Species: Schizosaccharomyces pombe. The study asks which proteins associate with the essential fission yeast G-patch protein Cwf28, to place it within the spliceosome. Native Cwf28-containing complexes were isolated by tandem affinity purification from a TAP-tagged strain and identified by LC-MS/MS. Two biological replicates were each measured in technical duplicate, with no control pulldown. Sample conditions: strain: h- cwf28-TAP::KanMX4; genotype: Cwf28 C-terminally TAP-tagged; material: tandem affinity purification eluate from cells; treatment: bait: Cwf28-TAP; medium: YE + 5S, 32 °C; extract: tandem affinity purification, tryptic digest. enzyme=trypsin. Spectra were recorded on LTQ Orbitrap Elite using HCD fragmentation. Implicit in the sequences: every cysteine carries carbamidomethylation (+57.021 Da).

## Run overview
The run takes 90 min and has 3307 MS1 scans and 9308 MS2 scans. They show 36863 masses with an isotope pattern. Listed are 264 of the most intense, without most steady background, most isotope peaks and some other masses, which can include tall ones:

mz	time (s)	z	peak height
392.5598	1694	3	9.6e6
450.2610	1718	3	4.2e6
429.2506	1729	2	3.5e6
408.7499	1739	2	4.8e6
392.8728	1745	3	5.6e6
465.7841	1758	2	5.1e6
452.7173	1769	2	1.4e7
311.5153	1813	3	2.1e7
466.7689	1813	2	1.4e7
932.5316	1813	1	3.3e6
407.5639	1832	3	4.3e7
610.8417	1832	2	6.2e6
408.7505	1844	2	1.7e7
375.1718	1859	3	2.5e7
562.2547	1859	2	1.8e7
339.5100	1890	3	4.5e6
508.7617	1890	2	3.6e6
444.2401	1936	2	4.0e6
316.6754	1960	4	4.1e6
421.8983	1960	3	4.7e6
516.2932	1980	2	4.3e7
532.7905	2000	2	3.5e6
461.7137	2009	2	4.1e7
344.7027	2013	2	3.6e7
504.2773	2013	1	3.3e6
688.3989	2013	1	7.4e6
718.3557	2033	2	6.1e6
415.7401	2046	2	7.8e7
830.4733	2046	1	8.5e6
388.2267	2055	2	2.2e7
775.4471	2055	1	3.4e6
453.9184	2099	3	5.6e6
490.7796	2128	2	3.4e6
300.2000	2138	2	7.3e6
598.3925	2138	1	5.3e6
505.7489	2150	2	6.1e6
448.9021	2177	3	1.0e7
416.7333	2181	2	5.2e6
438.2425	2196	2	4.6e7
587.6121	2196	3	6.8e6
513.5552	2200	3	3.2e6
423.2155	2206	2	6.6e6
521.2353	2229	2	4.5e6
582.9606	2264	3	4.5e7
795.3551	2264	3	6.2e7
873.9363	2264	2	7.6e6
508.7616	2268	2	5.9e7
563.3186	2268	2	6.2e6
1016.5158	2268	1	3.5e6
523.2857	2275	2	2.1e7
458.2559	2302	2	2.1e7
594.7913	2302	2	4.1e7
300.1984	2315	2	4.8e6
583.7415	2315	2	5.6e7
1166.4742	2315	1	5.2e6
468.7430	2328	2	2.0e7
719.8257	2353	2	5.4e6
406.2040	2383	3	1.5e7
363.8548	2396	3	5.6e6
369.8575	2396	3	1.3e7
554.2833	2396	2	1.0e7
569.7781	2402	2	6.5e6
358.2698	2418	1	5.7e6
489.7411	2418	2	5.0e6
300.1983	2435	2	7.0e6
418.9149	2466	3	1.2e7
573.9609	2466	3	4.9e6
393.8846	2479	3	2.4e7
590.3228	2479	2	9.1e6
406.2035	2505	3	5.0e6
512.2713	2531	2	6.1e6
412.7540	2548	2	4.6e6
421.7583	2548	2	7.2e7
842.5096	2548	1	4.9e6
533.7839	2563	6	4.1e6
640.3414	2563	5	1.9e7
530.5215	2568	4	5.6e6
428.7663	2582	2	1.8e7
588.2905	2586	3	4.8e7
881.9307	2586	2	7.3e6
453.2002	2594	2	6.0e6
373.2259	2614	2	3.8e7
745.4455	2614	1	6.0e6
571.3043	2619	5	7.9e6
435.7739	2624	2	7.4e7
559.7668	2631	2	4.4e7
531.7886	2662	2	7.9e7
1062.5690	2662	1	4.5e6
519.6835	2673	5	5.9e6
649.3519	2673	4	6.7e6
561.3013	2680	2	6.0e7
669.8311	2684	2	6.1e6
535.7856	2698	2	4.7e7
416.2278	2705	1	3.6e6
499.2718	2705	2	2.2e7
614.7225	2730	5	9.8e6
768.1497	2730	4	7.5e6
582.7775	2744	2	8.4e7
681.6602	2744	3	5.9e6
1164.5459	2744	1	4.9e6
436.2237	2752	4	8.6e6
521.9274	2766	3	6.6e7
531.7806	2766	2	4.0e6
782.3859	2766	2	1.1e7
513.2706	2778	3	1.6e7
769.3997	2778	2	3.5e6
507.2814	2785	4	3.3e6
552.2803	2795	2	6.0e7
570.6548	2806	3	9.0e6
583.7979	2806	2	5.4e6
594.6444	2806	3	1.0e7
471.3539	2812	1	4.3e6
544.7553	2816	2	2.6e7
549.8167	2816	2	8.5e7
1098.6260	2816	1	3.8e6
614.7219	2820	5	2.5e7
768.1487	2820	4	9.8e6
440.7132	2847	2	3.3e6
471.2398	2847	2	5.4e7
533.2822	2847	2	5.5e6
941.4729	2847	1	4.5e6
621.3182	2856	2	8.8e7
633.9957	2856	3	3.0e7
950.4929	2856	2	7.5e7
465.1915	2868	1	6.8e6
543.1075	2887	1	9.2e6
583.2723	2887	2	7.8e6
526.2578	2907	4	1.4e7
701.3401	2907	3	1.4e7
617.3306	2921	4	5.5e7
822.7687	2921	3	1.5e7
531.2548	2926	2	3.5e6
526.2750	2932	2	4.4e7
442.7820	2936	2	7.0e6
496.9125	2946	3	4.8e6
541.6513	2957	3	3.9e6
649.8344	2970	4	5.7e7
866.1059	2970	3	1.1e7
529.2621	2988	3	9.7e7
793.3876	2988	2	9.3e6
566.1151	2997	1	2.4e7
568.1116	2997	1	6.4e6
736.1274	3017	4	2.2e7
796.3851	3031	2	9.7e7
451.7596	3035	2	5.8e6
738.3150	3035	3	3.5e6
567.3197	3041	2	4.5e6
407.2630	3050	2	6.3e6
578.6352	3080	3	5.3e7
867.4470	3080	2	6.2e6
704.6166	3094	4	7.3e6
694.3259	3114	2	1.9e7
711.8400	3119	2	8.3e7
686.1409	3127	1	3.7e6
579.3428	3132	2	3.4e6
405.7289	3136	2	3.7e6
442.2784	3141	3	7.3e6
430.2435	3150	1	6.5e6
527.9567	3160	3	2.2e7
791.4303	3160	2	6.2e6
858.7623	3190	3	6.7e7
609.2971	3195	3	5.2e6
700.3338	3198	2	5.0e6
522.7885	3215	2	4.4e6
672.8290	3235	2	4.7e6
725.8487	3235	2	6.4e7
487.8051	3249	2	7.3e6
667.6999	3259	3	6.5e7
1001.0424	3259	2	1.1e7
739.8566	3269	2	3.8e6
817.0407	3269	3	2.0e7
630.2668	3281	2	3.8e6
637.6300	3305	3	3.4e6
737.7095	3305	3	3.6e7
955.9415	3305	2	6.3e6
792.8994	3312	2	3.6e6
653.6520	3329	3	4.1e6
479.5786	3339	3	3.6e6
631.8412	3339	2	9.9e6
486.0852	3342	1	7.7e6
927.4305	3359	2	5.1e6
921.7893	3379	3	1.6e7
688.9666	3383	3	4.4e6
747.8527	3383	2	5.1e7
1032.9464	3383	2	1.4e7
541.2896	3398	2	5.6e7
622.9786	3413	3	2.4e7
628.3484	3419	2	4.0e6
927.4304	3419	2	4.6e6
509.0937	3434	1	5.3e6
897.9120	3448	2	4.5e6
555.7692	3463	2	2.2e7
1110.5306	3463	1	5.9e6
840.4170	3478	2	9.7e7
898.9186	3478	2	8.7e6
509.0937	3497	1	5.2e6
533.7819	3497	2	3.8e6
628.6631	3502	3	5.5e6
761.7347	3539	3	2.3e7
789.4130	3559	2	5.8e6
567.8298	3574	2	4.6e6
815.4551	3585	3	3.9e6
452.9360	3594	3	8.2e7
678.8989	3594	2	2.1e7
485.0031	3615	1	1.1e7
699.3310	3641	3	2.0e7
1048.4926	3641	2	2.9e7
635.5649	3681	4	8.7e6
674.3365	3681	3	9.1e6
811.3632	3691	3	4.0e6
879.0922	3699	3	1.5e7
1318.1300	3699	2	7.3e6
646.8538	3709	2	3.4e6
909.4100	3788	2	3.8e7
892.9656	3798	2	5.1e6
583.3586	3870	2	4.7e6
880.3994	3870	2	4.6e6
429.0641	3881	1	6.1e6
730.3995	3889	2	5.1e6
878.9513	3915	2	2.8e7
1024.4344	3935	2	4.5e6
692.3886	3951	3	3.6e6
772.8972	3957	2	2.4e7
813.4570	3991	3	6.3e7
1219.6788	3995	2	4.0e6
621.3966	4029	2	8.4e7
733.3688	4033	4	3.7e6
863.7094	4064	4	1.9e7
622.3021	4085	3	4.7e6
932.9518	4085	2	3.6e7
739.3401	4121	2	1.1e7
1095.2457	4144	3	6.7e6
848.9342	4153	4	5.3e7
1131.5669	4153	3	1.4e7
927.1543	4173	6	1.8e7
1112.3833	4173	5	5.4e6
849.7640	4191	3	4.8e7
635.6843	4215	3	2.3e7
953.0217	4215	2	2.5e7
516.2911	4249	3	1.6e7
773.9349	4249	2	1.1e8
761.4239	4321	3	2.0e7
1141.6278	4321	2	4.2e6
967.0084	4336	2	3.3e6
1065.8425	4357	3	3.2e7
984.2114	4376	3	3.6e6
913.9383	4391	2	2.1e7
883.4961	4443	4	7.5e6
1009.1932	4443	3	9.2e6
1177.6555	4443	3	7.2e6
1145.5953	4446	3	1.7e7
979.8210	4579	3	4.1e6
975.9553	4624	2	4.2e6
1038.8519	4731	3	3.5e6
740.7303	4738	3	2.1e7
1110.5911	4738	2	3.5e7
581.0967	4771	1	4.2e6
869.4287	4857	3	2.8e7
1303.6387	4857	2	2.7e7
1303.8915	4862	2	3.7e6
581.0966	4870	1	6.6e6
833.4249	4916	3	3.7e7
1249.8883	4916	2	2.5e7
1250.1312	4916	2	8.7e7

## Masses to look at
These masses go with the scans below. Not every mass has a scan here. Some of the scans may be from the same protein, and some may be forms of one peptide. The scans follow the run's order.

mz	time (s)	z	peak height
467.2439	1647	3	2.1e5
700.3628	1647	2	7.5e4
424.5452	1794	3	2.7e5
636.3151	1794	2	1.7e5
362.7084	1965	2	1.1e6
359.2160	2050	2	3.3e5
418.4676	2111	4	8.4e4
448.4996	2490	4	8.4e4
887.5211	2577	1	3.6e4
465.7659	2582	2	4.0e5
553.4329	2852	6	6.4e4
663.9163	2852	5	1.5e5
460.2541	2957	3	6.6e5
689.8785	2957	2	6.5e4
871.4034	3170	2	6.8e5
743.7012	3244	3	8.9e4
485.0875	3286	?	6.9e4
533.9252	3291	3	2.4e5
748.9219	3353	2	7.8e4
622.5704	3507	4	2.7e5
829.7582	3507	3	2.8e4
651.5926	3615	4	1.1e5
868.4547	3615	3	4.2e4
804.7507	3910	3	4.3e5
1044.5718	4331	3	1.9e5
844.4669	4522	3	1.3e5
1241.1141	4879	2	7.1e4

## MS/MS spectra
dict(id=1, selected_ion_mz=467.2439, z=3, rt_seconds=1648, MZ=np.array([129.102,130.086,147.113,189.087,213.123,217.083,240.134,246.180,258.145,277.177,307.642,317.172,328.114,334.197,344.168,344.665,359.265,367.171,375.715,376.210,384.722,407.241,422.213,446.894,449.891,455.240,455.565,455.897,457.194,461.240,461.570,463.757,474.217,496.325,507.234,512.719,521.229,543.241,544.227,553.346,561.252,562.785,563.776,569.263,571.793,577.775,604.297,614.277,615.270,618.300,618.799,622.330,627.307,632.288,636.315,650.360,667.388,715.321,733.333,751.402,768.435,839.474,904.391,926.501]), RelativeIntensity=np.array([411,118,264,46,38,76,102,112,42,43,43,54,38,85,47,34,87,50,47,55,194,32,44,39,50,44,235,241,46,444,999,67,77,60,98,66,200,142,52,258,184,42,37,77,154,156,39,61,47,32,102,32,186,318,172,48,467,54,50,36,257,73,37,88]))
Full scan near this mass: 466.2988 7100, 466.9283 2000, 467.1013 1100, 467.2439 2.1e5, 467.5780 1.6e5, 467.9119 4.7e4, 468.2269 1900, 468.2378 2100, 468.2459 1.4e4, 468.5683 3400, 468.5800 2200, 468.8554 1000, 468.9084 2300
Peaks accounted for: y1 = 147.113 | y2 = 246.180 | y3 = 359.265 | y4 = 496.325 | y5 = 553.346 | y5++ = 277.177 | y6 = 667.388 | y6++ = 334.197 | y7 = 768.435 | y7++ = 384.722 | y8 = 839.474 | y9 = 926.501 | y9++ = 463.757 | y11++ = 571.793 | y12++ = 636.315 | b2 = 258.145 | b4 = 474.217 | b5 = 561.252 | b6 = 632.288 | b7 = 733.333 | b7++ = 367.171 | b9 = 904.391 | b10++ = 521.229 | b11++ = 577.775 | b12++ = 627.307 | y1-H2O = 129.102 | y1-NH3 = 130.086 | y6-NH3 = 650.360 | y7-NH3 = 751.402 | y7-H2O++ = 375.715 | y7-NH3++ = 376.210 | y9-NH3++ = 455.240 | y11-H2O++ = 562.785 | b2-H2O = 240.134 | b4-NH3 = 457.194 | b5-H2O = 543.241 | b5-NH3 = 544.227 | b6-H2O = 614.277 | b6-NH3 = 615.270 | b6-H2O++ = 307.642 | b7-H2O = 715.321 | b10-NH3++ = 512.719 | b11-NH3++ = 569.263 | b12-H2O++ = 618.300 | b12-NH3++ = 618.799 | a6 = 604.297 | precursor-H2O+++ = 461.240 | precursor-NH3+++ = 461.570 | int(ES-CO) = 189.087 | int(ES) = 217.083 | int(GHLV) = 407.241 | int(NGHL) = 422.213
Peptide: KESESATNGHLVK [99%]
Source protein: Pre-mRNA-splicing factor cwf17 (cwf17, O94620)

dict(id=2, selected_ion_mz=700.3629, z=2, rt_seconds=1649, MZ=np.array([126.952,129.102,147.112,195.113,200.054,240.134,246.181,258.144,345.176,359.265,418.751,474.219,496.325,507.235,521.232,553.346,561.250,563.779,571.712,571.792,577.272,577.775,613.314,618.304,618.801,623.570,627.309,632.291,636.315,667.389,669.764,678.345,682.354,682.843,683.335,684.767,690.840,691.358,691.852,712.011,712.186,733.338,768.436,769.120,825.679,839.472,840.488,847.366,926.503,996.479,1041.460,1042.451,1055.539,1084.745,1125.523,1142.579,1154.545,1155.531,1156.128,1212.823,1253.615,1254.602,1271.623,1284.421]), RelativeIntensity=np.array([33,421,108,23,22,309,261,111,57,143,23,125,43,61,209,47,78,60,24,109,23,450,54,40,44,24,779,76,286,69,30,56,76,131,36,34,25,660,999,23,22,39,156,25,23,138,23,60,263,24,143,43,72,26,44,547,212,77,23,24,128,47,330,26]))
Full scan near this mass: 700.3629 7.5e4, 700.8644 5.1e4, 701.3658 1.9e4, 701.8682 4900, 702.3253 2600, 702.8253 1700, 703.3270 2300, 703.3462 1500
The same neutral mass as scan 1, at another charge and at about the same time. Recurring here: that scan's y4, y5, y6, y7, y8, y9, y11++ and y12++.
Peaks accounted for: y1 = 147.112 | y2 = 246.181 | y3 = 359.265 | y4 = 496.325 | y5 = 553.346 | y6 = 667.389 | y7 = 768.436 | y8 = 839.472 | y9 = 926.503 | y10 = 1055.539 | y11 = 1142.579 | y11++ = 571.792 | y12 = 1271.623 | y12++ = 636.315 | b2 = 258.144 | b3 = 345.176 | b4 = 474.219 | b5 = 561.250 | b6 = 632.291 | b7 = 733.338 | b10 = 1041.460 | b10++ = 521.232 | b11 = 1154.545 | b11++ = 577.775 | b12 = 1253.615 | b12++ = 627.309 | y1-H2O = 129.102 | y12-NH3 = 1254.602 | b2-H2O = 240.134 | b12-H2O++ = 618.304 | b12-NH3++ = 618.801 | precursor-H2O++ = 691.358 | precursor-NH3++ = 691.852
Peptide: KESESATNGHLVK [99%]
Source protein: Pre-mRNA-splicing factor cwf17 (cwf17, O94620)

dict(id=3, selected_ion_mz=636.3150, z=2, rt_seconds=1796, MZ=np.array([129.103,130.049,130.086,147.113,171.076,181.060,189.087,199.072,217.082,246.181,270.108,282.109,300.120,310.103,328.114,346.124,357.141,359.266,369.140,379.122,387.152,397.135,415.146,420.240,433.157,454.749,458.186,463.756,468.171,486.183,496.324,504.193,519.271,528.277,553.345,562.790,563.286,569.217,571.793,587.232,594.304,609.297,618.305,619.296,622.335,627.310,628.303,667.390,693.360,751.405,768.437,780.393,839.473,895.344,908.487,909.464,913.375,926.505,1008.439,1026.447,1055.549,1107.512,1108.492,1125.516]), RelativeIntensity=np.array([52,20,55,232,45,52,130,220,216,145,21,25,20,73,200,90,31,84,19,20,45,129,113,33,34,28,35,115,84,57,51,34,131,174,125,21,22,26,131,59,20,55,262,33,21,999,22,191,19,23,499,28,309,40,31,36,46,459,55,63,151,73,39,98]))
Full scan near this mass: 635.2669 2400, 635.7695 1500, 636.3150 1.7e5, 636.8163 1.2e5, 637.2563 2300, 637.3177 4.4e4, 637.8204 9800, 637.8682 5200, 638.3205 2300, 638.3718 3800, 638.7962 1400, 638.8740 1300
Relative to scan 1, this peptide measures about 128.09 Da lighter. Recurring here: scan 1's y4, y5, y6, y7, y8, y9, y9++ and y11++. Moved by the same mass: that scan's b4 to 346.124 (b3 here), b5 to 433.157 (b4 here), b6 to 504.193 (b5 here).
Peaks accounted for: y1 = 147.113 | y2 = 246.181 | y3 = 359.266 | y4 = 496.324 | y5 = 553.345 | y6 = 667.390 | y7 = 768.437 | y8 = 839.473 | y8++ = 420.240 | y9 = 926.505 | y9++ = 463.756 | y10 = 1055.549 | y10++ = 528.277 | y11++ = 571.793 | b2 = 217.082 | b3 = 346.124 | b4 = 433.157 | b5 = 504.193 | b10 = 1026.447 | b11 = 1125.516 | y1-H2O = 129.103 | y1-NH3 = 130.086 | y7-NH3 = 751.405 | y9-H2O = 908.487 | y9-H2O++ = 454.749 | y10-H2O++ = 519.271 | y11-H2O++ = 562.790 | b2-H2O = 199.072 | b3-H2O = 328.114 | b4-H2O = 415.146 | b5-H2O = 486.183 | b6-H2O = 587.232 | b10-H2O = 1008.439 | b11-H2O = 1107.512 | b11-NH3 = 1108.492 | a2 = 189.087 | precursor-H2O++ = 627.310
Peptide: ESESATNGHLVK [99%]
Source protein: Pre-mRNA-splicing factor cwf17 (cwf17, O94620)

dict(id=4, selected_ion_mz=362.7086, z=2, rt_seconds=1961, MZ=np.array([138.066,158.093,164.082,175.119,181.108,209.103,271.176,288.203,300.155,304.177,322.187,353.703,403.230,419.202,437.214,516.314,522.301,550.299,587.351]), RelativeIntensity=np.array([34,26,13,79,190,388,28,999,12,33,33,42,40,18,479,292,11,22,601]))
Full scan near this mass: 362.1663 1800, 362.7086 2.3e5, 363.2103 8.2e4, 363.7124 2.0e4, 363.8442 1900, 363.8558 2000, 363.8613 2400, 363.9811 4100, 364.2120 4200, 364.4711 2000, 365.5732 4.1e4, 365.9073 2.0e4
Peaks accounted for: nothing assigned
Peptide: none found

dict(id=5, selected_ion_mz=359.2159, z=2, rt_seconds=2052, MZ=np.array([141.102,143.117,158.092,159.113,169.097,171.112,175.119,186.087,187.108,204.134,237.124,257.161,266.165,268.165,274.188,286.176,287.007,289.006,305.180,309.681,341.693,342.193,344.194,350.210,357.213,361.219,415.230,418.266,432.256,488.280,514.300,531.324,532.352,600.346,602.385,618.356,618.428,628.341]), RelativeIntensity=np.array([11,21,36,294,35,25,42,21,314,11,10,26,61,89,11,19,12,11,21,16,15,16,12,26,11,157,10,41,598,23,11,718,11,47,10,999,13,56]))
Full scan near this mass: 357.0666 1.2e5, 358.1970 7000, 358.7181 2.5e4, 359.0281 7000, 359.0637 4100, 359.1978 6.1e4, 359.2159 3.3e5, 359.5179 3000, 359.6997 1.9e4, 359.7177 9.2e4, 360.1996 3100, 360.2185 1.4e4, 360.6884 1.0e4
Peaks accounted for: y1 = 175.119 | y2 = 274.188 | y3 = 361.219 | y4 = 432.256 | y5 = 531.324 | y5++ = 266.165 | y6 = 618.356 | y6++ = 309.681 | b2 = 187.108 | b3 = 286.176 | b4 = 357.213 | y1-NH3 = 158.092 | y2-NH3 = 257.161 | y3-NH3 = 344.194 | y4-NH3 = 415.230 | y5-NH3 = 514.300 | y6-H2O = 600.346 | b2-H2O = 169.097 | b3-H2O = 268.165 | a2 = 159.113 | precursor-H2O++ = 350.210 | int(VA-CO) = 143.117 | int(VA) = 171.112
Peptide: VSVASVR [99%]
Source protein: Large ribosomal subunit protein uL1B (rpl101, O74836)

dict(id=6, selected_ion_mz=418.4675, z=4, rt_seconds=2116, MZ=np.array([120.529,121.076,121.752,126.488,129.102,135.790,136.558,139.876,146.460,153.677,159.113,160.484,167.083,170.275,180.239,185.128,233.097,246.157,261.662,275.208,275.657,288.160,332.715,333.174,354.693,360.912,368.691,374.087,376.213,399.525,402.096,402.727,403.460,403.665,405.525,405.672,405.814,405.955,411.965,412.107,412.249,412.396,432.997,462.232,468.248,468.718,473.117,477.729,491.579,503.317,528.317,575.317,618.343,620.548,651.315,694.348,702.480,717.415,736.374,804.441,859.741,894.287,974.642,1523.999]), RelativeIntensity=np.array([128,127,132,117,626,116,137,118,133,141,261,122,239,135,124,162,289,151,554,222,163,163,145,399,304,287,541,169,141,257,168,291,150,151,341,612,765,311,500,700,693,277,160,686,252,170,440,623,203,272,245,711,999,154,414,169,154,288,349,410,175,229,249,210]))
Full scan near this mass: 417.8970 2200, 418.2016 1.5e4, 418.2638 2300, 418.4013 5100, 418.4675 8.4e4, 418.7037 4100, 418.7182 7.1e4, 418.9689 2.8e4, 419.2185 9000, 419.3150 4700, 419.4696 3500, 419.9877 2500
Peaks accounted for: y2 = 275.208 | y4 = 503.317 | y5 = 618.343 | y6 = 717.415 | y7 = 804.441 | y7++ = 402.727 | y8++ = 468.248 | b6++ = 275.657 | b7++ = 333.174 | b8 = 736.374 | b8++ = 368.691 | b10++ = 477.729 | y1-H2O = 129.102 | b4-H2O = 376.213 | b10-H2O++ = 468.718
Peptide: AKHGGVDAMSVDDLKK [99%]
Source protein: Large ribosomal subunit protein uL1B (rpl101, O74836) (or a close relative)

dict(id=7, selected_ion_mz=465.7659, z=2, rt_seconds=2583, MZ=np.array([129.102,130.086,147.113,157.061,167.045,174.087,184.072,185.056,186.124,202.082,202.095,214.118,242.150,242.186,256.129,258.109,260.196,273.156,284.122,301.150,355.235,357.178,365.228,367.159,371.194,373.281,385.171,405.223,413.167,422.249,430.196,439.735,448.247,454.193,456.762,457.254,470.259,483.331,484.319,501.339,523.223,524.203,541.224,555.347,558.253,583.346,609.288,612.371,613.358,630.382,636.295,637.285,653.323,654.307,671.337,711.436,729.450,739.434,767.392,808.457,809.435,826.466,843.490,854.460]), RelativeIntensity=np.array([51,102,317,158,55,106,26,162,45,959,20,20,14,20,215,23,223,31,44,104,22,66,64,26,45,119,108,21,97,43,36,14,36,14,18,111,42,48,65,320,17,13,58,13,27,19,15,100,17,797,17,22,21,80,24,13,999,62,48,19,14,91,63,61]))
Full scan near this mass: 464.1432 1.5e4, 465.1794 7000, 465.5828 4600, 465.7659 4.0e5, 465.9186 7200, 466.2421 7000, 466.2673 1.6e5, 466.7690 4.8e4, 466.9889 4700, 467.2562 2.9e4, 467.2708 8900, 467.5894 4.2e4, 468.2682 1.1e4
Peaks accounted for: y1 = 147.113 | y2 = 260.196 | y3 = 373.281 | y4 = 501.339 | y5 = 630.382 | y6 = 729.450 | y6++ = 365.228 | y7 = 843.490 | y7++ = 422.249 | b2 = 202.082 | b3 = 301.150 | b4 = 430.196 | b5 = 558.253 | b6 = 671.337 | y1-H2O = 129.102 | y1-NH3 = 130.086 | y2-H2O = 242.186 | y4-H2O = 483.331 | y5-H2O = 612.371 | y5-NH3 = 613.358 | y6-H2O = 711.436 | y7-NH3 = 826.466 | b2-H2O = 184.072 | b2-NH3 = 185.056 | b3-NH3 = 284.122 | b4-NH3 = 413.167 | b5-NH3 = 541.224 | b6-H2O = 653.323 | b6-NH3 = 654.307 | b7-NH3 = 767.392 | a2 = 174.087 | a3 = 273.156 | precursor-H2O++ = 456.762 | precursor-NH3++ = 457.254 | int(NV-CO) = 186.124 | int(NV) = 214.118 | int(QI) = 242.150 | int(EQ) = 258.109 | int(QIL) = 355.235 | int(VEQ) = 357.178 | int(EQI) = 371.194 | int(VEQI) = 470.259
Peptide: SNVEQILK [99%]
Source protein: Large ribosomal subunit protein uL1B (rpl101, O74836)

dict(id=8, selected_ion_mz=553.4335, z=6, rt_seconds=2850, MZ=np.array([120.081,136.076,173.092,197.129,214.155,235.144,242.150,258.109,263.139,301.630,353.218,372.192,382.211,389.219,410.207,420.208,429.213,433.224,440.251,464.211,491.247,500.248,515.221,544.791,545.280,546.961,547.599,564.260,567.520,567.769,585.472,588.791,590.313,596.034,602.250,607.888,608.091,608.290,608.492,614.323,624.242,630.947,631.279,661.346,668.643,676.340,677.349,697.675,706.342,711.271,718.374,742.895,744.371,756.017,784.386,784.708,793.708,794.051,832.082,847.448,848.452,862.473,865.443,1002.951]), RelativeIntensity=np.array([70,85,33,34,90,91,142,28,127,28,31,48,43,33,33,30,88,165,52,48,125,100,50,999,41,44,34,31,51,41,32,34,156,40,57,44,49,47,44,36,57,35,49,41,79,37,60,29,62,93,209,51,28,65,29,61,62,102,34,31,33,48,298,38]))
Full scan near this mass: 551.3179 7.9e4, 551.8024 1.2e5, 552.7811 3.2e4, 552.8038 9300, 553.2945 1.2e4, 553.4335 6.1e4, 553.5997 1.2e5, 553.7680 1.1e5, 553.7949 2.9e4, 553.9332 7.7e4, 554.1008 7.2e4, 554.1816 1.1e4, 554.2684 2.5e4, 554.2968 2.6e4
Peaks accounted for: y4 = 464.211 | y5 = 624.242 | y6 = 711.271 | b2 = 263.139 | b20+++ = 756.017 | b21+++ = 793.708 | a2 = 235.144 | imm(F) = 120.081 | imm(Y) = 136.076
Peptide: YVLPGHEGSVNHVDFHPHQDIILSCSSDR [60%]
Source protein: Pre-mRNA-splicing factor cwf17 (cwf17, O94620), if the peptide is right

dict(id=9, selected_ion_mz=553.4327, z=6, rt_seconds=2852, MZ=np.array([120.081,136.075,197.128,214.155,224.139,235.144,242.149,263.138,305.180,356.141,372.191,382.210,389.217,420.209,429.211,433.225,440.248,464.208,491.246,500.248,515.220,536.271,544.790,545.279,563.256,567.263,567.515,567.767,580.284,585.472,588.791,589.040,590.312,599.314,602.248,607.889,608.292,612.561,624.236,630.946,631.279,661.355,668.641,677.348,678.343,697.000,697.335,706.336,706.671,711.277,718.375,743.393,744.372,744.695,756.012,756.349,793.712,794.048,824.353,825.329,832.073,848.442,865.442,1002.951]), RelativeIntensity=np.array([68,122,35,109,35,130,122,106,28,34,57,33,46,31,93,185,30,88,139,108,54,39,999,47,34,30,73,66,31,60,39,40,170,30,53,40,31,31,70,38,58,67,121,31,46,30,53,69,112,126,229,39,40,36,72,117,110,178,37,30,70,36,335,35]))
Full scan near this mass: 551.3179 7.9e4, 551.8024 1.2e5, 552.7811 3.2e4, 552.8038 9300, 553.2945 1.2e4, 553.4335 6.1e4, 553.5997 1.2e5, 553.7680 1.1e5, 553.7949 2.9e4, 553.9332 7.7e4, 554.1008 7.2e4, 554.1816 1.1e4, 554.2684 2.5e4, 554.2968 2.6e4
Peaks accounted for: y4 = 464.208 | y5 = 624.236 | y6 = 711.277 | y6++ = 356.141 | y7 = 824.353 | b2 = 263.138 | b20+++ = 756.012 | b21+++ = 793.712 | a2 = 235.144 | imm(F) = 120.081 | imm(Y) = 136.075 | b20+++ iso1 = 756.349 | b21+++ iso1 = 794.048
Peptide: YVLPGHEGSVNHVDFHPHQDIILSCSSDR [90%]
Source protein: Pre-mRNA-splicing factor cwf17 (cwf17, O94620)

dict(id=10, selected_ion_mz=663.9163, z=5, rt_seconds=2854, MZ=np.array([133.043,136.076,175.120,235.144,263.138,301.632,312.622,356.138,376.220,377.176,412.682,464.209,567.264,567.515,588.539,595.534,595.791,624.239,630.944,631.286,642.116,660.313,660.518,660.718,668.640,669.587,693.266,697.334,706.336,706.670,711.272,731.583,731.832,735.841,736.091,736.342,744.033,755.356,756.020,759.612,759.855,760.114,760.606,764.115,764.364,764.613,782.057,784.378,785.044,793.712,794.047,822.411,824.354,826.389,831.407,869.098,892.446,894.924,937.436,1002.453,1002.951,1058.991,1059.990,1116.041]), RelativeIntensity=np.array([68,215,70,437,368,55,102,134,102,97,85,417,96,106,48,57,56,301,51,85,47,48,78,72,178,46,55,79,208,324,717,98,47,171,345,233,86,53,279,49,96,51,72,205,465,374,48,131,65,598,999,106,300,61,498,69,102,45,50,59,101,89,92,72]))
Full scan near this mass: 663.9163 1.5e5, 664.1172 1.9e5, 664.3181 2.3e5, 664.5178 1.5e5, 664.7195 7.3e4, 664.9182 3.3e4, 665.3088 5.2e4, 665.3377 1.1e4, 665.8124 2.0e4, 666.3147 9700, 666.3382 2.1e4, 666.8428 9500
Same neutral mass as scan 9, in a different charge state and at about the same time. The peaks in common include scan 9's b2, b20+++, b21+++, y4, y5, y6, y6++ and y7.
Peaks accounted for: y1 = 175.120 | y3 = 377.176 | y4 = 464.209 | y5 = 624.239 | y5++ = 312.622 | y6 = 711.272 | y6++ = 356.138 | y7 = 824.354 | y7++ = 412.682 | y8 = 937.436 | y13++ = 764.364 | b2 = 263.138 | b3 = 376.220 | b15++ = 826.389 | b16++ = 894.924 | b20+++ = 756.020 | b21+++ = 793.712 | b22+++ = 831.407 | b23+++ = 869.098 | y6-H2O = 693.266 | y13-H2O++ = 755.356 | a2 = 235.144 | precursor-H2O^5 = 660.313 | precursor-NH3^5 = 660.518 | imm(C(cam)) = 133.043 | imm(Y) = 136.076 | precursor-NH3^5 iso1 = 660.718 | b21+++ iso1 = 794.047
Peptide: YVLPGHEGSVNHVDFHPHQDIILSCSSDR [90%]
Source protein: Pre-mRNA-splicing factor cwf17 (cwf17, O94620)

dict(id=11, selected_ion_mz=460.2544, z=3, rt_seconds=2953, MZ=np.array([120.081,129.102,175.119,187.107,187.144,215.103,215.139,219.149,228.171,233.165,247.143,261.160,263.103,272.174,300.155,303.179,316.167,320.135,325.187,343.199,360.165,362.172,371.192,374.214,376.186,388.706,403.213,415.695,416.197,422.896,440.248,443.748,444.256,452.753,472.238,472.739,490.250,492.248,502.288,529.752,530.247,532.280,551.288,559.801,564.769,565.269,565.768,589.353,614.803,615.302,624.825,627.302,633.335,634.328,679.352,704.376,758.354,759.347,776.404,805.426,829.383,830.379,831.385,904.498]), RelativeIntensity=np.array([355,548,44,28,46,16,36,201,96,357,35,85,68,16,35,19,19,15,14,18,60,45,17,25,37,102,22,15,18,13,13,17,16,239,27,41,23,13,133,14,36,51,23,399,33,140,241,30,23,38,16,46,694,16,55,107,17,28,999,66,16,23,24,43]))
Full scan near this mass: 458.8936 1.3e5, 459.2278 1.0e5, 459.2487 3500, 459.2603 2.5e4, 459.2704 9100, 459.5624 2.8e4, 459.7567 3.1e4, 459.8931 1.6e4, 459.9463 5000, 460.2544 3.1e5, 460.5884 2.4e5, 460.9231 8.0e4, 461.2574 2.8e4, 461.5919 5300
Peaks accounted for: y1 = 175.119 | y2 = 303.179 | y3 = 374.214 | y5 = 532.280 | y6 = 679.352 | y7 = 776.404 | y7++ = 388.706 | y8 = 904.498 | y8++ = 452.753 | y9++ = 502.288 | y10++ = 559.801 | y11++ = 633.335 | b2 = 261.160 | b3 = 376.186 | y8-H2O++ = 443.748 | y10-NH3++ = 551.288 | y11-NH3++ = 624.825 | a2 = 233.165 | int(DV-CO) = 187.107 | int(DV) = 215.103 | int(VK) = 228.171 | int(FD) = 263.103 | int(PFA) = 316.167 | int(DVK) = 343.199 | int(FDV) = 362.172 | int(DVKP) = 440.248 | imm(F) = 120.081
Peptide: IFDVKPFASAQR [99%]
Source protein: Pre-mRNA-splicing factor cwf17 (cwf17, O94620)

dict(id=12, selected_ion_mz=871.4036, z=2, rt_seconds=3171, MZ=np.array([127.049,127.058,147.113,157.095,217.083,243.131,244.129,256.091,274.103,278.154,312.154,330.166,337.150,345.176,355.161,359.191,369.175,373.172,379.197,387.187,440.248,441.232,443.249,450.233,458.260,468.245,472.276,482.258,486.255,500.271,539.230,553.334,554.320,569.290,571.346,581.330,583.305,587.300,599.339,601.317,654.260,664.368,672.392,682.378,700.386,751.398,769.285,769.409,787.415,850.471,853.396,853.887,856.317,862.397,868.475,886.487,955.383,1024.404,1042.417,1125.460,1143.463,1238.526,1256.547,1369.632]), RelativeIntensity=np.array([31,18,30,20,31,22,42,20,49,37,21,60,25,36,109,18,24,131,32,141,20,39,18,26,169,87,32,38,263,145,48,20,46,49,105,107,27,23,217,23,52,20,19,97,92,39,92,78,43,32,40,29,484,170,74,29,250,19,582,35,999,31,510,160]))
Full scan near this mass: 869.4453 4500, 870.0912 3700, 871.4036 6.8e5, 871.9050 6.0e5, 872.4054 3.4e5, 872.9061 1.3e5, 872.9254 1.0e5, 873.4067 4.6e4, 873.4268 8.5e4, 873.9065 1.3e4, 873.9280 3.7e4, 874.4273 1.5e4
Peaks accounted for: y1 = 147.113 | y2 = 278.154 | y3 = 379.197 | y4 = 539.230 | y5 = 654.260 | y6 = 769.285 | y7 = 856.317 | y8 = 955.383 | y9 = 1042.417 | y10 = 1143.463 | y11 = 1256.547 | y12 = 1369.632 | b2 = 157.095 | b3 = 244.129 | b4 = 373.172 | b5 = 486.255 | b6 = 599.339 | b7 = 700.386 | b8 = 787.415 | b9 = 886.487 | y9-H2O = 1024.404 | y10-H2O = 1125.460 | b4-H2O = 355.161 | b5-H2O = 468.245 | b6-H2O = 581.330 | b7-H2O = 682.378 | b8-H2O = 769.409 | b9-H2O = 868.475 | a4 = 345.176 | a5 = 458.260 | a6 = 571.346 | a7 = 672.392 | precursor-H2O++ = 862.397 | int(SE) = 217.083 | int(EL) = 243.131 | int(GSE-H2O) = 256.091 | int(GSE) = 274.103 | int(SEL-H2O) = 312.154 | int(SEL) = 330.166 | int(GSEL) = 387.187 | int(SELL) = 443.249
Peptide: VGSELLTSVSDDCTMK [99%]
Source protein: Pre-mRNA-splicing factor cwf17 (cwf17, O94620)

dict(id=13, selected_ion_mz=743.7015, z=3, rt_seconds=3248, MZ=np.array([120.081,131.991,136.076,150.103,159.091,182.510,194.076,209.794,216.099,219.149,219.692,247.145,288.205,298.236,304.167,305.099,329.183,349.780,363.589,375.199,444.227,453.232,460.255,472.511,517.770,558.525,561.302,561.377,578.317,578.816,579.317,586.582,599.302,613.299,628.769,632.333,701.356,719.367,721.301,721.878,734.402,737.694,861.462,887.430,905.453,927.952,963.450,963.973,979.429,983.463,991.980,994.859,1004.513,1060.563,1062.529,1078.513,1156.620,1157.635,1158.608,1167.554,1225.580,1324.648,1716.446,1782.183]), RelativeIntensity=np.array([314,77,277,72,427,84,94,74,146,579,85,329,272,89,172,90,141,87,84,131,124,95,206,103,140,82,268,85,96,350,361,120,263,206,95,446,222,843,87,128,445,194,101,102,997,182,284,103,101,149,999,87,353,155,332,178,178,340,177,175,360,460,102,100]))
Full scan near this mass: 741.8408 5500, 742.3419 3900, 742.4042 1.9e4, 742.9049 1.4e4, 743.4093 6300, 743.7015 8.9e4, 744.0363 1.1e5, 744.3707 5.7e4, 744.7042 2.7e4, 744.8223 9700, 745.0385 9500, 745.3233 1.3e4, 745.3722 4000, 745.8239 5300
Peaks accounted for: y2 = 288.205 | y4 = 460.255 | y5 = 561.302 | y6 = 632.333 | y7 = 719.367 | y8 = 905.453 | y8++ = 453.232 | y9 = 1004.513 | y17++ = 927.952 | y19++ = 991.980 | b2 = 247.145 | b3 = 304.167 | b4 = 375.199 | b8 = 721.301 | b10 = 963.450 | b11 = 1062.529 | b12 = 1225.580 | b12++ = 613.299 | b13 = 1324.648 | y7-H2O = 701.356 | y8-H2O = 887.430 | y8-H2O++ = 444.227 | y19-NH3++ = 983.463 | a2 = 219.149 | precursor-H2O+++ = 737.694 | int(AGS) = 216.099 | imm(F) = 120.081 | imm(Y) = 136.076 | imm(W) = 159.091
Peptide: FVGAGSSDKNVYVWSATGDLR [99%]
Source protein: Pre-mRNA-splicing factor cwf17 (cwf17, O94620)

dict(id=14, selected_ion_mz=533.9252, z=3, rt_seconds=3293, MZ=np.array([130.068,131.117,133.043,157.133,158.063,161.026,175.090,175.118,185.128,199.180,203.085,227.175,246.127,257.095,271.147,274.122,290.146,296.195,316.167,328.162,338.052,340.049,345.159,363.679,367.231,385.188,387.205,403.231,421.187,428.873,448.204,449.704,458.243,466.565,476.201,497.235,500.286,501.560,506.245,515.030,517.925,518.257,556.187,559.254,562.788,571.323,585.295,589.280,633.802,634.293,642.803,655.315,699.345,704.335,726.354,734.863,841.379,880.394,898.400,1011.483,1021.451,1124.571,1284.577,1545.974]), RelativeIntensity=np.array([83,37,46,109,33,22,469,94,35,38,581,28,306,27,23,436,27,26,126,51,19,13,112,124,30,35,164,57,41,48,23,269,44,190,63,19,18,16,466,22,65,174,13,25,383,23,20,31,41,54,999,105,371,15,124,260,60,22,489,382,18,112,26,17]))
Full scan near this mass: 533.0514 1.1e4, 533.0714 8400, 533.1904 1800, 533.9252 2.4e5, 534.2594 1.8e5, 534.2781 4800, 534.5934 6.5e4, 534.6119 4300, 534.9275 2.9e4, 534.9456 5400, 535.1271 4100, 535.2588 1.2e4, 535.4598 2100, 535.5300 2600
Peaks accounted for: y1 = 175.118 | y2 = 290.146 | y3 = 403.231 | y4 = 518.257 | y5 = 655.315 | y5++ = 328.162 | y6 = 726.354 | y6++ = 363.679 | y7 = 841.379 | y8 = 898.400 | y8++ = 449.704 | y9 = 1011.483 | y9++ = 506.245 | y10 = 1124.571 | y10++ = 562.788 | y11++ = 642.803 | y11+++ = 428.873 | y12++ = 699.345 | y12+++ = 466.565 | y13++ = 734.863 | b2 = 203.085 | b3 = 316.167 | b4 = 476.201 | b5 = 589.280 | y8-H2O = 880.394 | y9-H2O++ = 497.235 | y11-H2O++ = 633.802 | y11-NH3++ = 634.293 | a2 = 175.090 | a4 = 448.204 | int(AI-CO) = 157.133 | int(AI) = 185.128 | int(IL-CO) = 199.180 | int(IL) = 227.175 | int(IC-CO) = 246.127 | int(IC) = 274.122 | int(AIC) = 345.159 | int(ICI) = 387.205 | int(AICI) = 458.243 | imm(C(cam)) = 133.043
Peptide: MAICILGDAHDLDR [99%]
Source protein: Large ribosomal subunit protein uL1B (rpl101, O74836)

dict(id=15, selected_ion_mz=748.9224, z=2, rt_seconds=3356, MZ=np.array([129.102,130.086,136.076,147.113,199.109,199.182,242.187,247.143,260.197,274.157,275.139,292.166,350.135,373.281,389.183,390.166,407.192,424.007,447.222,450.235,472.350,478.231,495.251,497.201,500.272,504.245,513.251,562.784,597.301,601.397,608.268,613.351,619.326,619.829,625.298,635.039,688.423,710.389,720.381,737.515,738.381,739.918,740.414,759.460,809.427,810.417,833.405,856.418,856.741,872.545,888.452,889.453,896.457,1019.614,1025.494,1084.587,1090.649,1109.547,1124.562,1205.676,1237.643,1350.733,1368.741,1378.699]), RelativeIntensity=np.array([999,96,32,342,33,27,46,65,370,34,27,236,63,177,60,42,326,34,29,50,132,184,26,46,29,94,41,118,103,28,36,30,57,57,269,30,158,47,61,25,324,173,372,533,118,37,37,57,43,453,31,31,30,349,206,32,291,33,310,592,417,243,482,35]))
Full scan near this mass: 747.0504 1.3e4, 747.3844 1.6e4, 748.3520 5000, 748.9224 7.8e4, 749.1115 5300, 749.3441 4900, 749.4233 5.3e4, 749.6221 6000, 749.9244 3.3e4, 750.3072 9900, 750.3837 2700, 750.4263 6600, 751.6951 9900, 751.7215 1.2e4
Peaks accounted for: y1 = 147.113 | y2 = 260.197 | y3 = 373.281 | y4 = 472.350 | y5 = 601.397 | y6 = 688.423 | y7 = 759.460 | y8 = 872.545 | y9 = 1019.614 | y10 = 1090.649 | y11 = 1205.676 | y12 = 1368.741 | b2 = 292.166 | b3 = 407.192 | b4 = 478.231 | b5 = 625.298 | b6 = 738.381 | b7 = 809.427 | b8 = 896.457 | b9 = 1025.494 | b9++ = 513.251 | b10 = 1124.562 | b10++ = 562.784 | b11 = 1237.643 | b11++ = 619.326 | b12 = 1350.733 | y1-H2O = 129.102 | y1-NH3 = 130.086 | y2-H2O = 242.187 | b2-H2O = 274.157 | b2-NH3 = 275.139 | b3-H2O = 389.183 | b3-NH3 = 390.166 | b5-NH3 = 608.268 | b9-H2O++ = 504.245 | a4 = 450.235 | a5 = 597.301 | a6 = 710.389 | precursor-H2O++ = 739.918 | precursor-NH3++ = 740.414 | int(YDA) = 350.135 | int(DAFI) = 447.222 | int(YDAF) = 497.201 | imm(Y) = 136.076 | b11++ iso1 = 619.829
Peptide: KYDAFIASEVLIK [99%]
Source protein: Large ribosomal subunit protein uL1B (rpl101, O74836) (or a close relative)

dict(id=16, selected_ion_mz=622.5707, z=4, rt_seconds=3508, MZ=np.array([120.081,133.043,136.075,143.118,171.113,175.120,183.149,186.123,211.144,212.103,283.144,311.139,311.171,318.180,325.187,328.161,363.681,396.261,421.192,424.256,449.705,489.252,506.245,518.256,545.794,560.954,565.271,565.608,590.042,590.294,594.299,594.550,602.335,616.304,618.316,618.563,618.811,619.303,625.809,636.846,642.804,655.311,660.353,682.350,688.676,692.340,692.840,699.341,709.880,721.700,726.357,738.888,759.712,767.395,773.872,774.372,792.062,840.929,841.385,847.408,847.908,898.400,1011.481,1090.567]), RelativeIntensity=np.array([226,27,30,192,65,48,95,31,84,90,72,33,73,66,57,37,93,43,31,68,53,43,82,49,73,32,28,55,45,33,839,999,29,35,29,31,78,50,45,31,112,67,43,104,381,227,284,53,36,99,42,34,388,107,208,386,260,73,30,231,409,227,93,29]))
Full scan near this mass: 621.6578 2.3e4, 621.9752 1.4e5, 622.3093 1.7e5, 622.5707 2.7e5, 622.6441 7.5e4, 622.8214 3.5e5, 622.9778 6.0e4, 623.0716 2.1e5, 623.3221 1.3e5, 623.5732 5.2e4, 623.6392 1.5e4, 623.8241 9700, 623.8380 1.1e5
Relative to scan 14, this peptide measures about 887.50 Da heavier. Recurring here: that scan's y6++, y7, y8, y8++, y9, y9++, y11++ and y12++. Moved by the same mass: that scan's b2 to 1090.567 (b10 here).
Peaks accounted for: y1 = 175.120 | y4 = 518.256 | y5 = 655.311 | y5++ = 328.161 | y6 = 726.357 | y6++ = 363.681 | y7 = 841.385 | y7++ = 421.192 | y8 = 898.400 | y8++ = 449.705 | y9 = 1011.481 | y9++ = 506.245 | y11++ = 642.804 | y12++ = 699.341 | y18+++ = 688.676 | y19+++ = 721.700 | y20+++ = 759.712 | y21+++ = 792.062 | y21++++ = 594.299 | b2 = 211.144 | b3 = 325.187 | b4 = 424.256 | b10 = 1090.567 | b10++ = 545.794 | b11++ = 602.335 | b12++ = 682.350 | b13++ = 738.888 | a2 = 183.149 | a4 = 396.261 | precursor-NH3++++ = 618.316 | int(PNV) = 311.171 | imm(C(cam)) = 133.043 | y21++++ iso1 = 594.550 | precursor-NH3++++ iso1 = 618.563 | precursor-NH3++++ iso2 = 618.811
Peptide: LPNVPRPNMAICILGDAHDLDR [99%]
Source protein: Large ribosomal subunit protein uL1B (rpl101, O74836)

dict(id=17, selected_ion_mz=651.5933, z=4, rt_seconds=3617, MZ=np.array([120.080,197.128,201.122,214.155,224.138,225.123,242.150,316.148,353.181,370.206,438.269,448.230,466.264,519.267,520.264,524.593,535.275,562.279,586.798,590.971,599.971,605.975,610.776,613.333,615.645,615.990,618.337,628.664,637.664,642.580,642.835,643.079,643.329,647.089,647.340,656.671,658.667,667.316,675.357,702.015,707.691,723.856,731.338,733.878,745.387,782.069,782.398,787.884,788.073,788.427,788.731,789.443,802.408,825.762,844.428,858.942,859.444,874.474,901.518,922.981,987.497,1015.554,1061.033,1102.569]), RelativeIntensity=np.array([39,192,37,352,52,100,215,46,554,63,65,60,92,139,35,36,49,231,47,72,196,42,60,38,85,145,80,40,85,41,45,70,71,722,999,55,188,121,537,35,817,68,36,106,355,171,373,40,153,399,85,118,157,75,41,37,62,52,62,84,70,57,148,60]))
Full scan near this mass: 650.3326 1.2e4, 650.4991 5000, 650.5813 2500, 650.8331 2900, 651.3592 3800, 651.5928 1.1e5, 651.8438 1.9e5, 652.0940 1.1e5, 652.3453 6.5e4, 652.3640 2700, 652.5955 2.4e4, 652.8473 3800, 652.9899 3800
Peaks accounted for: y3 = 448.230 | y4 = 519.267 | y5 = 618.337 | y6 = 675.357 | y8 = 901.518 | y9 = 1015.554 | y13++ = 733.878 | y14++ = 802.408 | y14+++ = 535.275 | y15++ = 858.942 | y17++ = 922.981 | y18++ = 987.497 | y18+++ = 658.667 | y19++ = 1061.033 | y19+++ = 707.691 | y20+++ = 745.387 | y21+++ = 788.073 | y22+++ = 825.762 | b2 = 242.150 | b3 = 370.206 | b16+++ = 605.975 | b2-H2O = 224.138 | b2-NH3 = 225.123 | b3-NH3 = 353.181 | b4-NH3 = 466.264 | b5-NH3 = 613.333 | a2 = 214.155 | precursor-H2O++++ = 647.089 | precursor-NH3++++ = 647.340 | imm(F) = 120.080 | y15++ iso1 = 859.444
Peptide: QLQIFEGAIHGQEHNLLGVAWSR [99%]
Source protein: Pre-mRNA-splicing factor cwf17 (cwf17, O94620)

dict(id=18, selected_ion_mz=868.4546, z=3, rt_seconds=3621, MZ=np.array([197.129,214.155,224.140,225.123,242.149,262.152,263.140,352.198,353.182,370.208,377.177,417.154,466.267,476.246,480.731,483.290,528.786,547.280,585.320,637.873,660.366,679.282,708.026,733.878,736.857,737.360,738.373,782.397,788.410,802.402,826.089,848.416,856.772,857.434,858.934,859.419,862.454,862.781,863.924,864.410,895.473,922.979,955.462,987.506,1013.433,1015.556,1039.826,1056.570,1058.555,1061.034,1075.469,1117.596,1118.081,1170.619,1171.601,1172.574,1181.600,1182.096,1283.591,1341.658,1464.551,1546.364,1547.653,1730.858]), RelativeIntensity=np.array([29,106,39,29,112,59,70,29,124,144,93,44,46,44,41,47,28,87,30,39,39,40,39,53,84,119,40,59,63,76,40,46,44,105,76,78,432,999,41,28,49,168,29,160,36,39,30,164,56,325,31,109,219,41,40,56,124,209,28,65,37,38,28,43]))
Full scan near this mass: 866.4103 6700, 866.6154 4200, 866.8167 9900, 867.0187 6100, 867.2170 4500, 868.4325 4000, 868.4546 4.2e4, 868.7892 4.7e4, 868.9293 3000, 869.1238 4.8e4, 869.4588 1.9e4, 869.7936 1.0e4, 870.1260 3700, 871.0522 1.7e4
Same neutral mass as scan 17, at another charge and at about the same time. The peaks in common include that scan's b3, y9, y13++, y14++, y15++, y17++, y18++ and y19++.
Peaks accounted for: y2 = 262.152 | y9 = 1015.556 | y13++ = 733.878 | y14++ = 802.402 | y15++ = 858.934 | y17++ = 922.979 | y18++ = 987.506 | y19++ = 1061.034 | y20++ = 1117.596 | y21++ = 1181.600 | b2 = 242.149 | b3 = 370.208 | b4 = 483.290 | b21++ = 1171.601 | b2-H2O = 224.140 | b2-NH3 = 225.123 | b3-H2O = 352.198 | b3-NH3 = 353.182 | b4-NH3 = 466.267 | a2 = 214.155 | precursor-H2O+++ = 862.454 | precursor-NH3+++ = 862.781 | y21++ iso1 = 1182.096
Peptide: QLQIFEGAIHGQEHNLLGVAWSR [90%]
Source protein: Pre-mRNA-splicing factor cwf17 (cwf17, O94620)

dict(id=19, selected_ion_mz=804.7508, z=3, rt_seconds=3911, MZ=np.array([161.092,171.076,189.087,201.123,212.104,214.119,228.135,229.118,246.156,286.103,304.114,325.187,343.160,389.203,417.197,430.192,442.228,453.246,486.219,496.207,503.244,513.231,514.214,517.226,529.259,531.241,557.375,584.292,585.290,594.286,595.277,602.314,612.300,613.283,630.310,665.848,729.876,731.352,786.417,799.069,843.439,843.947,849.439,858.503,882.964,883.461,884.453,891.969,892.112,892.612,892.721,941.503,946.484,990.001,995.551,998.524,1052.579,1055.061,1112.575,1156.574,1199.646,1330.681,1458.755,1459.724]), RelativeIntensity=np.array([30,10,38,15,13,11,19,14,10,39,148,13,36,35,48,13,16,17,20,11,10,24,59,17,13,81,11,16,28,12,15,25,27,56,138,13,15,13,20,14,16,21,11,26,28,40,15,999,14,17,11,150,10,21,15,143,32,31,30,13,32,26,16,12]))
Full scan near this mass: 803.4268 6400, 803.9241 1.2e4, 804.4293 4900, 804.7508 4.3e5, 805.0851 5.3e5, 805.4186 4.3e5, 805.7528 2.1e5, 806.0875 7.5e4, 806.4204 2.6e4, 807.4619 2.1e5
Peaks accounted for: y2 = 246.156 | y5 = 557.375 | y8 = 858.503 | y9 = 995.551 | y10 = 1052.579 | y11 = 1199.646 | y12 = 1330.681 | y12++ = 665.848 | y13 = 1458.755 | y13++ = 729.876 | y14++ = 786.417 | y15++ = 843.439 | y16++ = 891.969 | y17++ = 941.503 | y18++ = 998.524 | y19++ = 1055.061 | y20++ = 1112.575 | b2 = 189.087 | b3 = 304.114 | b4 = 417.197 | b5 = 531.241 | b6 = 630.310 | y16-H2O++ = 882.964 | y16-NH3++ = 883.461 | y18-NH3++ = 990.001 | b2-H2O = 171.076 | b3-H2O = 286.103 | b5-H2O = 513.231 | b5-NH3 = 514.214 | b6-H2O = 612.300 | b6-NH3 = 613.283 | a2 = 161.092 | a4 = 389.203 | a5 = 503.244 | a6 = 602.314 | precursor-NH3+++ = 799.069 | int(DL-CO) = 201.123 | int(PN) = 212.104 | int(NV) = 214.119 | int(LN) = 228.135 | int(DL) = 229.118 | int(PNL) = 325.187 | int(DLN) = 343.160 | int(SDLN) = 430.192 | int(DLNV) = 442.228 | int(PNLQ) = 453.246 | int(PNLQMF) = 731.352 | y15++ iso1 = 843.947
Peptide: TSDLNVPNLQMFGHTAEVLVAR [99%]
Source protein: Pre-mRNA-splicing factor cwf17 (cwf17, O94620)

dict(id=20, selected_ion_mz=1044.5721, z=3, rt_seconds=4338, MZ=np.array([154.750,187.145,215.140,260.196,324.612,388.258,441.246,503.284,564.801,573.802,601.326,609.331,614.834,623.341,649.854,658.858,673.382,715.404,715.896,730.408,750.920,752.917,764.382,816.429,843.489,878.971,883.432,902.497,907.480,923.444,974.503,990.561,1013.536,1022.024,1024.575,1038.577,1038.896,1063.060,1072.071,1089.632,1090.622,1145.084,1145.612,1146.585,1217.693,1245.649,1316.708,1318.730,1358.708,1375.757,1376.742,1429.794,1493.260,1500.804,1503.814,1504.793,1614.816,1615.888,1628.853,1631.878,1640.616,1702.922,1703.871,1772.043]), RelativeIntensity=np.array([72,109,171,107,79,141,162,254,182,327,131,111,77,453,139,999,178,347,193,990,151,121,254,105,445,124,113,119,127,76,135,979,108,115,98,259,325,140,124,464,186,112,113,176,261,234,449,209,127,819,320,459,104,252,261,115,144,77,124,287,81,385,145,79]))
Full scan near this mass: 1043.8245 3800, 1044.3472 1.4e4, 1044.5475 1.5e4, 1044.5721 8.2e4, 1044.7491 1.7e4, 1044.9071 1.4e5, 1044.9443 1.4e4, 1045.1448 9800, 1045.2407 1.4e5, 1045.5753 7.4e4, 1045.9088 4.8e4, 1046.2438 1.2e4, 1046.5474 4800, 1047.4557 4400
Peaks accounted for: y2 = 260.196 | y4 = 388.258 | y5 = 503.284 | y7 = 673.382 | y8 = 730.408 | y9 = 843.489 | y10 = 990.561 | y11 = 1089.632 | y12 = 1217.693 | y13 = 1318.730 | y14 = 1375.757 | y15 = 1503.814 | y16 = 1631.878 | y16++ = 816.429 | y17 = 1702.922 | b2 = 215.140 | b5 = 601.326 | b6 = 764.382 | b8 = 974.503 | b10 = 1146.585 | b10++ = 573.802 | b11 = 1245.649 | b11++ = 623.341 | b12 = 1316.708 | b12++ = 658.858 | b13 = 1429.794 | b13++ = 715.404 | b14 = 1500.804 | b14++ = 750.920 | b16++ = 878.971 | b17++ = 907.480 | b19++ = 1022.024 | y14-NH3 = 1358.708 | b10-H2O++ = 564.801 | b11-NH3++ = 614.834 | b12-H2O++ = 649.854 | b19-NH3++ = 1013.536 | b20-NH3++ = 1063.060 | a2 = 187.145 | precursor-H2O+++ = 1038.577 | precursor-NH3+++ = 1038.896 | int(IAQQ) = 441.246
Peptide: TIEEKYPLTAVAIAQQGTQVFIGGIDGAIK [99%]
Source protein: Pre-mRNA-splicing factor cwf17 (cwf17, O94620)

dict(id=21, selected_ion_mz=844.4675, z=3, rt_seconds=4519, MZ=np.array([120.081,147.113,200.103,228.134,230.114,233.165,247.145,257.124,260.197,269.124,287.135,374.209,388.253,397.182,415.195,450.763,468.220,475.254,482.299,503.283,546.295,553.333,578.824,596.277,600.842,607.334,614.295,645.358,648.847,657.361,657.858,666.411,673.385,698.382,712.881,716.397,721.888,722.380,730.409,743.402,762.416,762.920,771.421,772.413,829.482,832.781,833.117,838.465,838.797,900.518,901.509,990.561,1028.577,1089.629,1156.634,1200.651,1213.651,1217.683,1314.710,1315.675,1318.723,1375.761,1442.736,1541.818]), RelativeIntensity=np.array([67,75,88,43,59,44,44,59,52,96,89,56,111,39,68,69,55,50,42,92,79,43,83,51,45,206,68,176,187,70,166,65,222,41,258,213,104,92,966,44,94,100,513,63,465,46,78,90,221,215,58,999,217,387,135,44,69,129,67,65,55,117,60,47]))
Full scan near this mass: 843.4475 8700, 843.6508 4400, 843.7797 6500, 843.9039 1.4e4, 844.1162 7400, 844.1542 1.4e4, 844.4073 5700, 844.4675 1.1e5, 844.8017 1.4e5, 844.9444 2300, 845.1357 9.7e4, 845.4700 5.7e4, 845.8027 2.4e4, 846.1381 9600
Against scan 20, this peptide measures about 600.31 Da lighter. Recurring here: that scan's y5, y7, y8, y10, y11, y12, y13 and y14. Shifted by that mass: that scan's b12 to 716.397 (b7 here), b13 to 829.482 (b8 here).
Peaks accounted for: y1 = 147.113 | y2 = 260.197 | y4 = 388.253 | y5 = 503.283 | y7 = 673.385 | y8 = 730.409 | y10 = 990.561 | y11 = 1089.629 | y12 = 1217.683 | y13 = 1318.723 | y14 = 1375.761 | b3 = 374.209 | b4 = 475.254 | b5 = 546.295 | b6 = 645.358 | b7 = 716.397 | b8 = 829.482 | b9 = 900.518 | b10 = 1028.577 | b11 = 1156.634 | b12 = 1213.651 | b13 = 1314.710 | b14 = 1442.736 | b15 = 1541.818 | y12-NH3 = 1200.651 | y12-NH3++ = 600.842 | y15-H2O++ = 743.402 | b7-H2O = 698.382 | precursor-H2O+++ = 838.465 | precursor-NH3+++ = 838.797 | int(AQ) = 200.103 | int(QV) = 228.134 | int(TQ) = 230.114 | int(VF) = 247.145 | int(QQ) = 257.124 | int(QGT-H2O) = 269.124 | int(QGT) = 287.135 | int(QQGT) = 415.195 | int(PLTAV) = 482.299 | int(PLTAVA) = 553.333 | imm(F) = 120.081
Peptide: YPLTAVAIAQQGTQVFIGGIDGAIK [60%]; alternatively PYLTAVAIAQQGTQVFIGGIDGAIK [35%]
Source protein: Pre-mRNA-splicing factor cwf17 (cwf17, O94620), if the peptide is right

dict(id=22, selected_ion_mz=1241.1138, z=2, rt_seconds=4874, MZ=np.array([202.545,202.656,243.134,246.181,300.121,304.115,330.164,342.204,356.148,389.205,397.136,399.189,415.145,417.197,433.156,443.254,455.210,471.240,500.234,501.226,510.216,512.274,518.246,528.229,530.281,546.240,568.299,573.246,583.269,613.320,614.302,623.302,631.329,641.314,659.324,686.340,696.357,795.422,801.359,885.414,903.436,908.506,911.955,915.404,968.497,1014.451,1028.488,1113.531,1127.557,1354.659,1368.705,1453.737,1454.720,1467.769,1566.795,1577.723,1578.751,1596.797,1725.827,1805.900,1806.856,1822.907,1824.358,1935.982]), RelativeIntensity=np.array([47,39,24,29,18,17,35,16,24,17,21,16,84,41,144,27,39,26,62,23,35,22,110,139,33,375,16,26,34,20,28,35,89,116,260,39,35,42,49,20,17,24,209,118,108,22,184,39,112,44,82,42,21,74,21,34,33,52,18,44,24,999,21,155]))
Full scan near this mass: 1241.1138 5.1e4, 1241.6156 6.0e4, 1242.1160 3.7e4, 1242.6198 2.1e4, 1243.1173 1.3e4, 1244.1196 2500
Peaks accounted for: nothing assigned
Peptide: no reliable match

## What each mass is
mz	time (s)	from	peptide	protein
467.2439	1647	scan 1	KESESATNGHLVK	cwf17
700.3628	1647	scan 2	KESESATNGHLVK	cwf17
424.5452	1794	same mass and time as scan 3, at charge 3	ESESATNGHLVK	cwf17
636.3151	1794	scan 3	ESESATNGHLVK	cwf17
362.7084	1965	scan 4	no label	-
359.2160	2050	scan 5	VSVASVR	rpl101
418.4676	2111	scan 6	AKHGGVDAMSVDDLKK	rpl101 (or a close relative)
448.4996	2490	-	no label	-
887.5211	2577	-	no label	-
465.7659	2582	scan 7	SNVEQILK	rpl101
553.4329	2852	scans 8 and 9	YVLPGHEGSVNHVDFHPHQDIILSCSSDR	cwf17
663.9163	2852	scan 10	YVLPGHEGSVNHVDFHPHQDIILSCSSDR	cwf17
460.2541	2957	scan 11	IFDVKPFASAQR	cwf17
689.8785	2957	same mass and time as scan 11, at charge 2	IFDVKPFASAQR	cwf17
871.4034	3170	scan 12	VGSELLTSVSDDCTMK	cwf17
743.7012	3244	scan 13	FVGAGSSDKNVYVWSATGDLR	cwf17
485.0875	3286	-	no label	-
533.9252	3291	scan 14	MAICILGDAHDLDR	rpl101
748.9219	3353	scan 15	KYDAFIASEVLIK	rpl101 (or a close relative)
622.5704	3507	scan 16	LPNVPRPNMAICILGDAHDLDR	rpl101
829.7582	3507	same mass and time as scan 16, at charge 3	LPNVPRPNMAICILGDAHDLDR	rpl101
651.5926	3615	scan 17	QLQIFEGAIHGQEHNLLGVAWSR	cwf17
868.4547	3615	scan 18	QLQIFEGAIHGQEHNLLGVAWSR	cwf17
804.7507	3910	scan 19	TSDLNVPNLQMFGHTAEVLVAR	cwf17
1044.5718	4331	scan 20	TIEEKYPLTAVAIAQQGTQVFIGGIDGAIK	cwf17
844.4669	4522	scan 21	YPLTAVAIAQQGTQVFIGGIDGAIK (uncertain)	cwf17, if the peptide is right
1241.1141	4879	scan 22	no label	-

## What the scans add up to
- Scans 1, 2, 3, 9, 10, 11, 12, 13, 17, 18, 19 and 20: 9 peptides of Pre-mRNA-splicing factor cwf17 (cwf17, O94620). These scans cover residues 5-17, 36-57, 146-161, 173-202, 245-279 and 283-332 of its 340 residues. Scans 8 and 21 may belong here too.
- Scans 5, 6, 7, 14, 15 and 16: 6 peptides of Large ribosomal subunit protein uL1B (rpl101, O74836). These scans cover residues 4-18, 54-91 and 105-117 of its 216 residues. 2 of the peptides could also come from a close relative.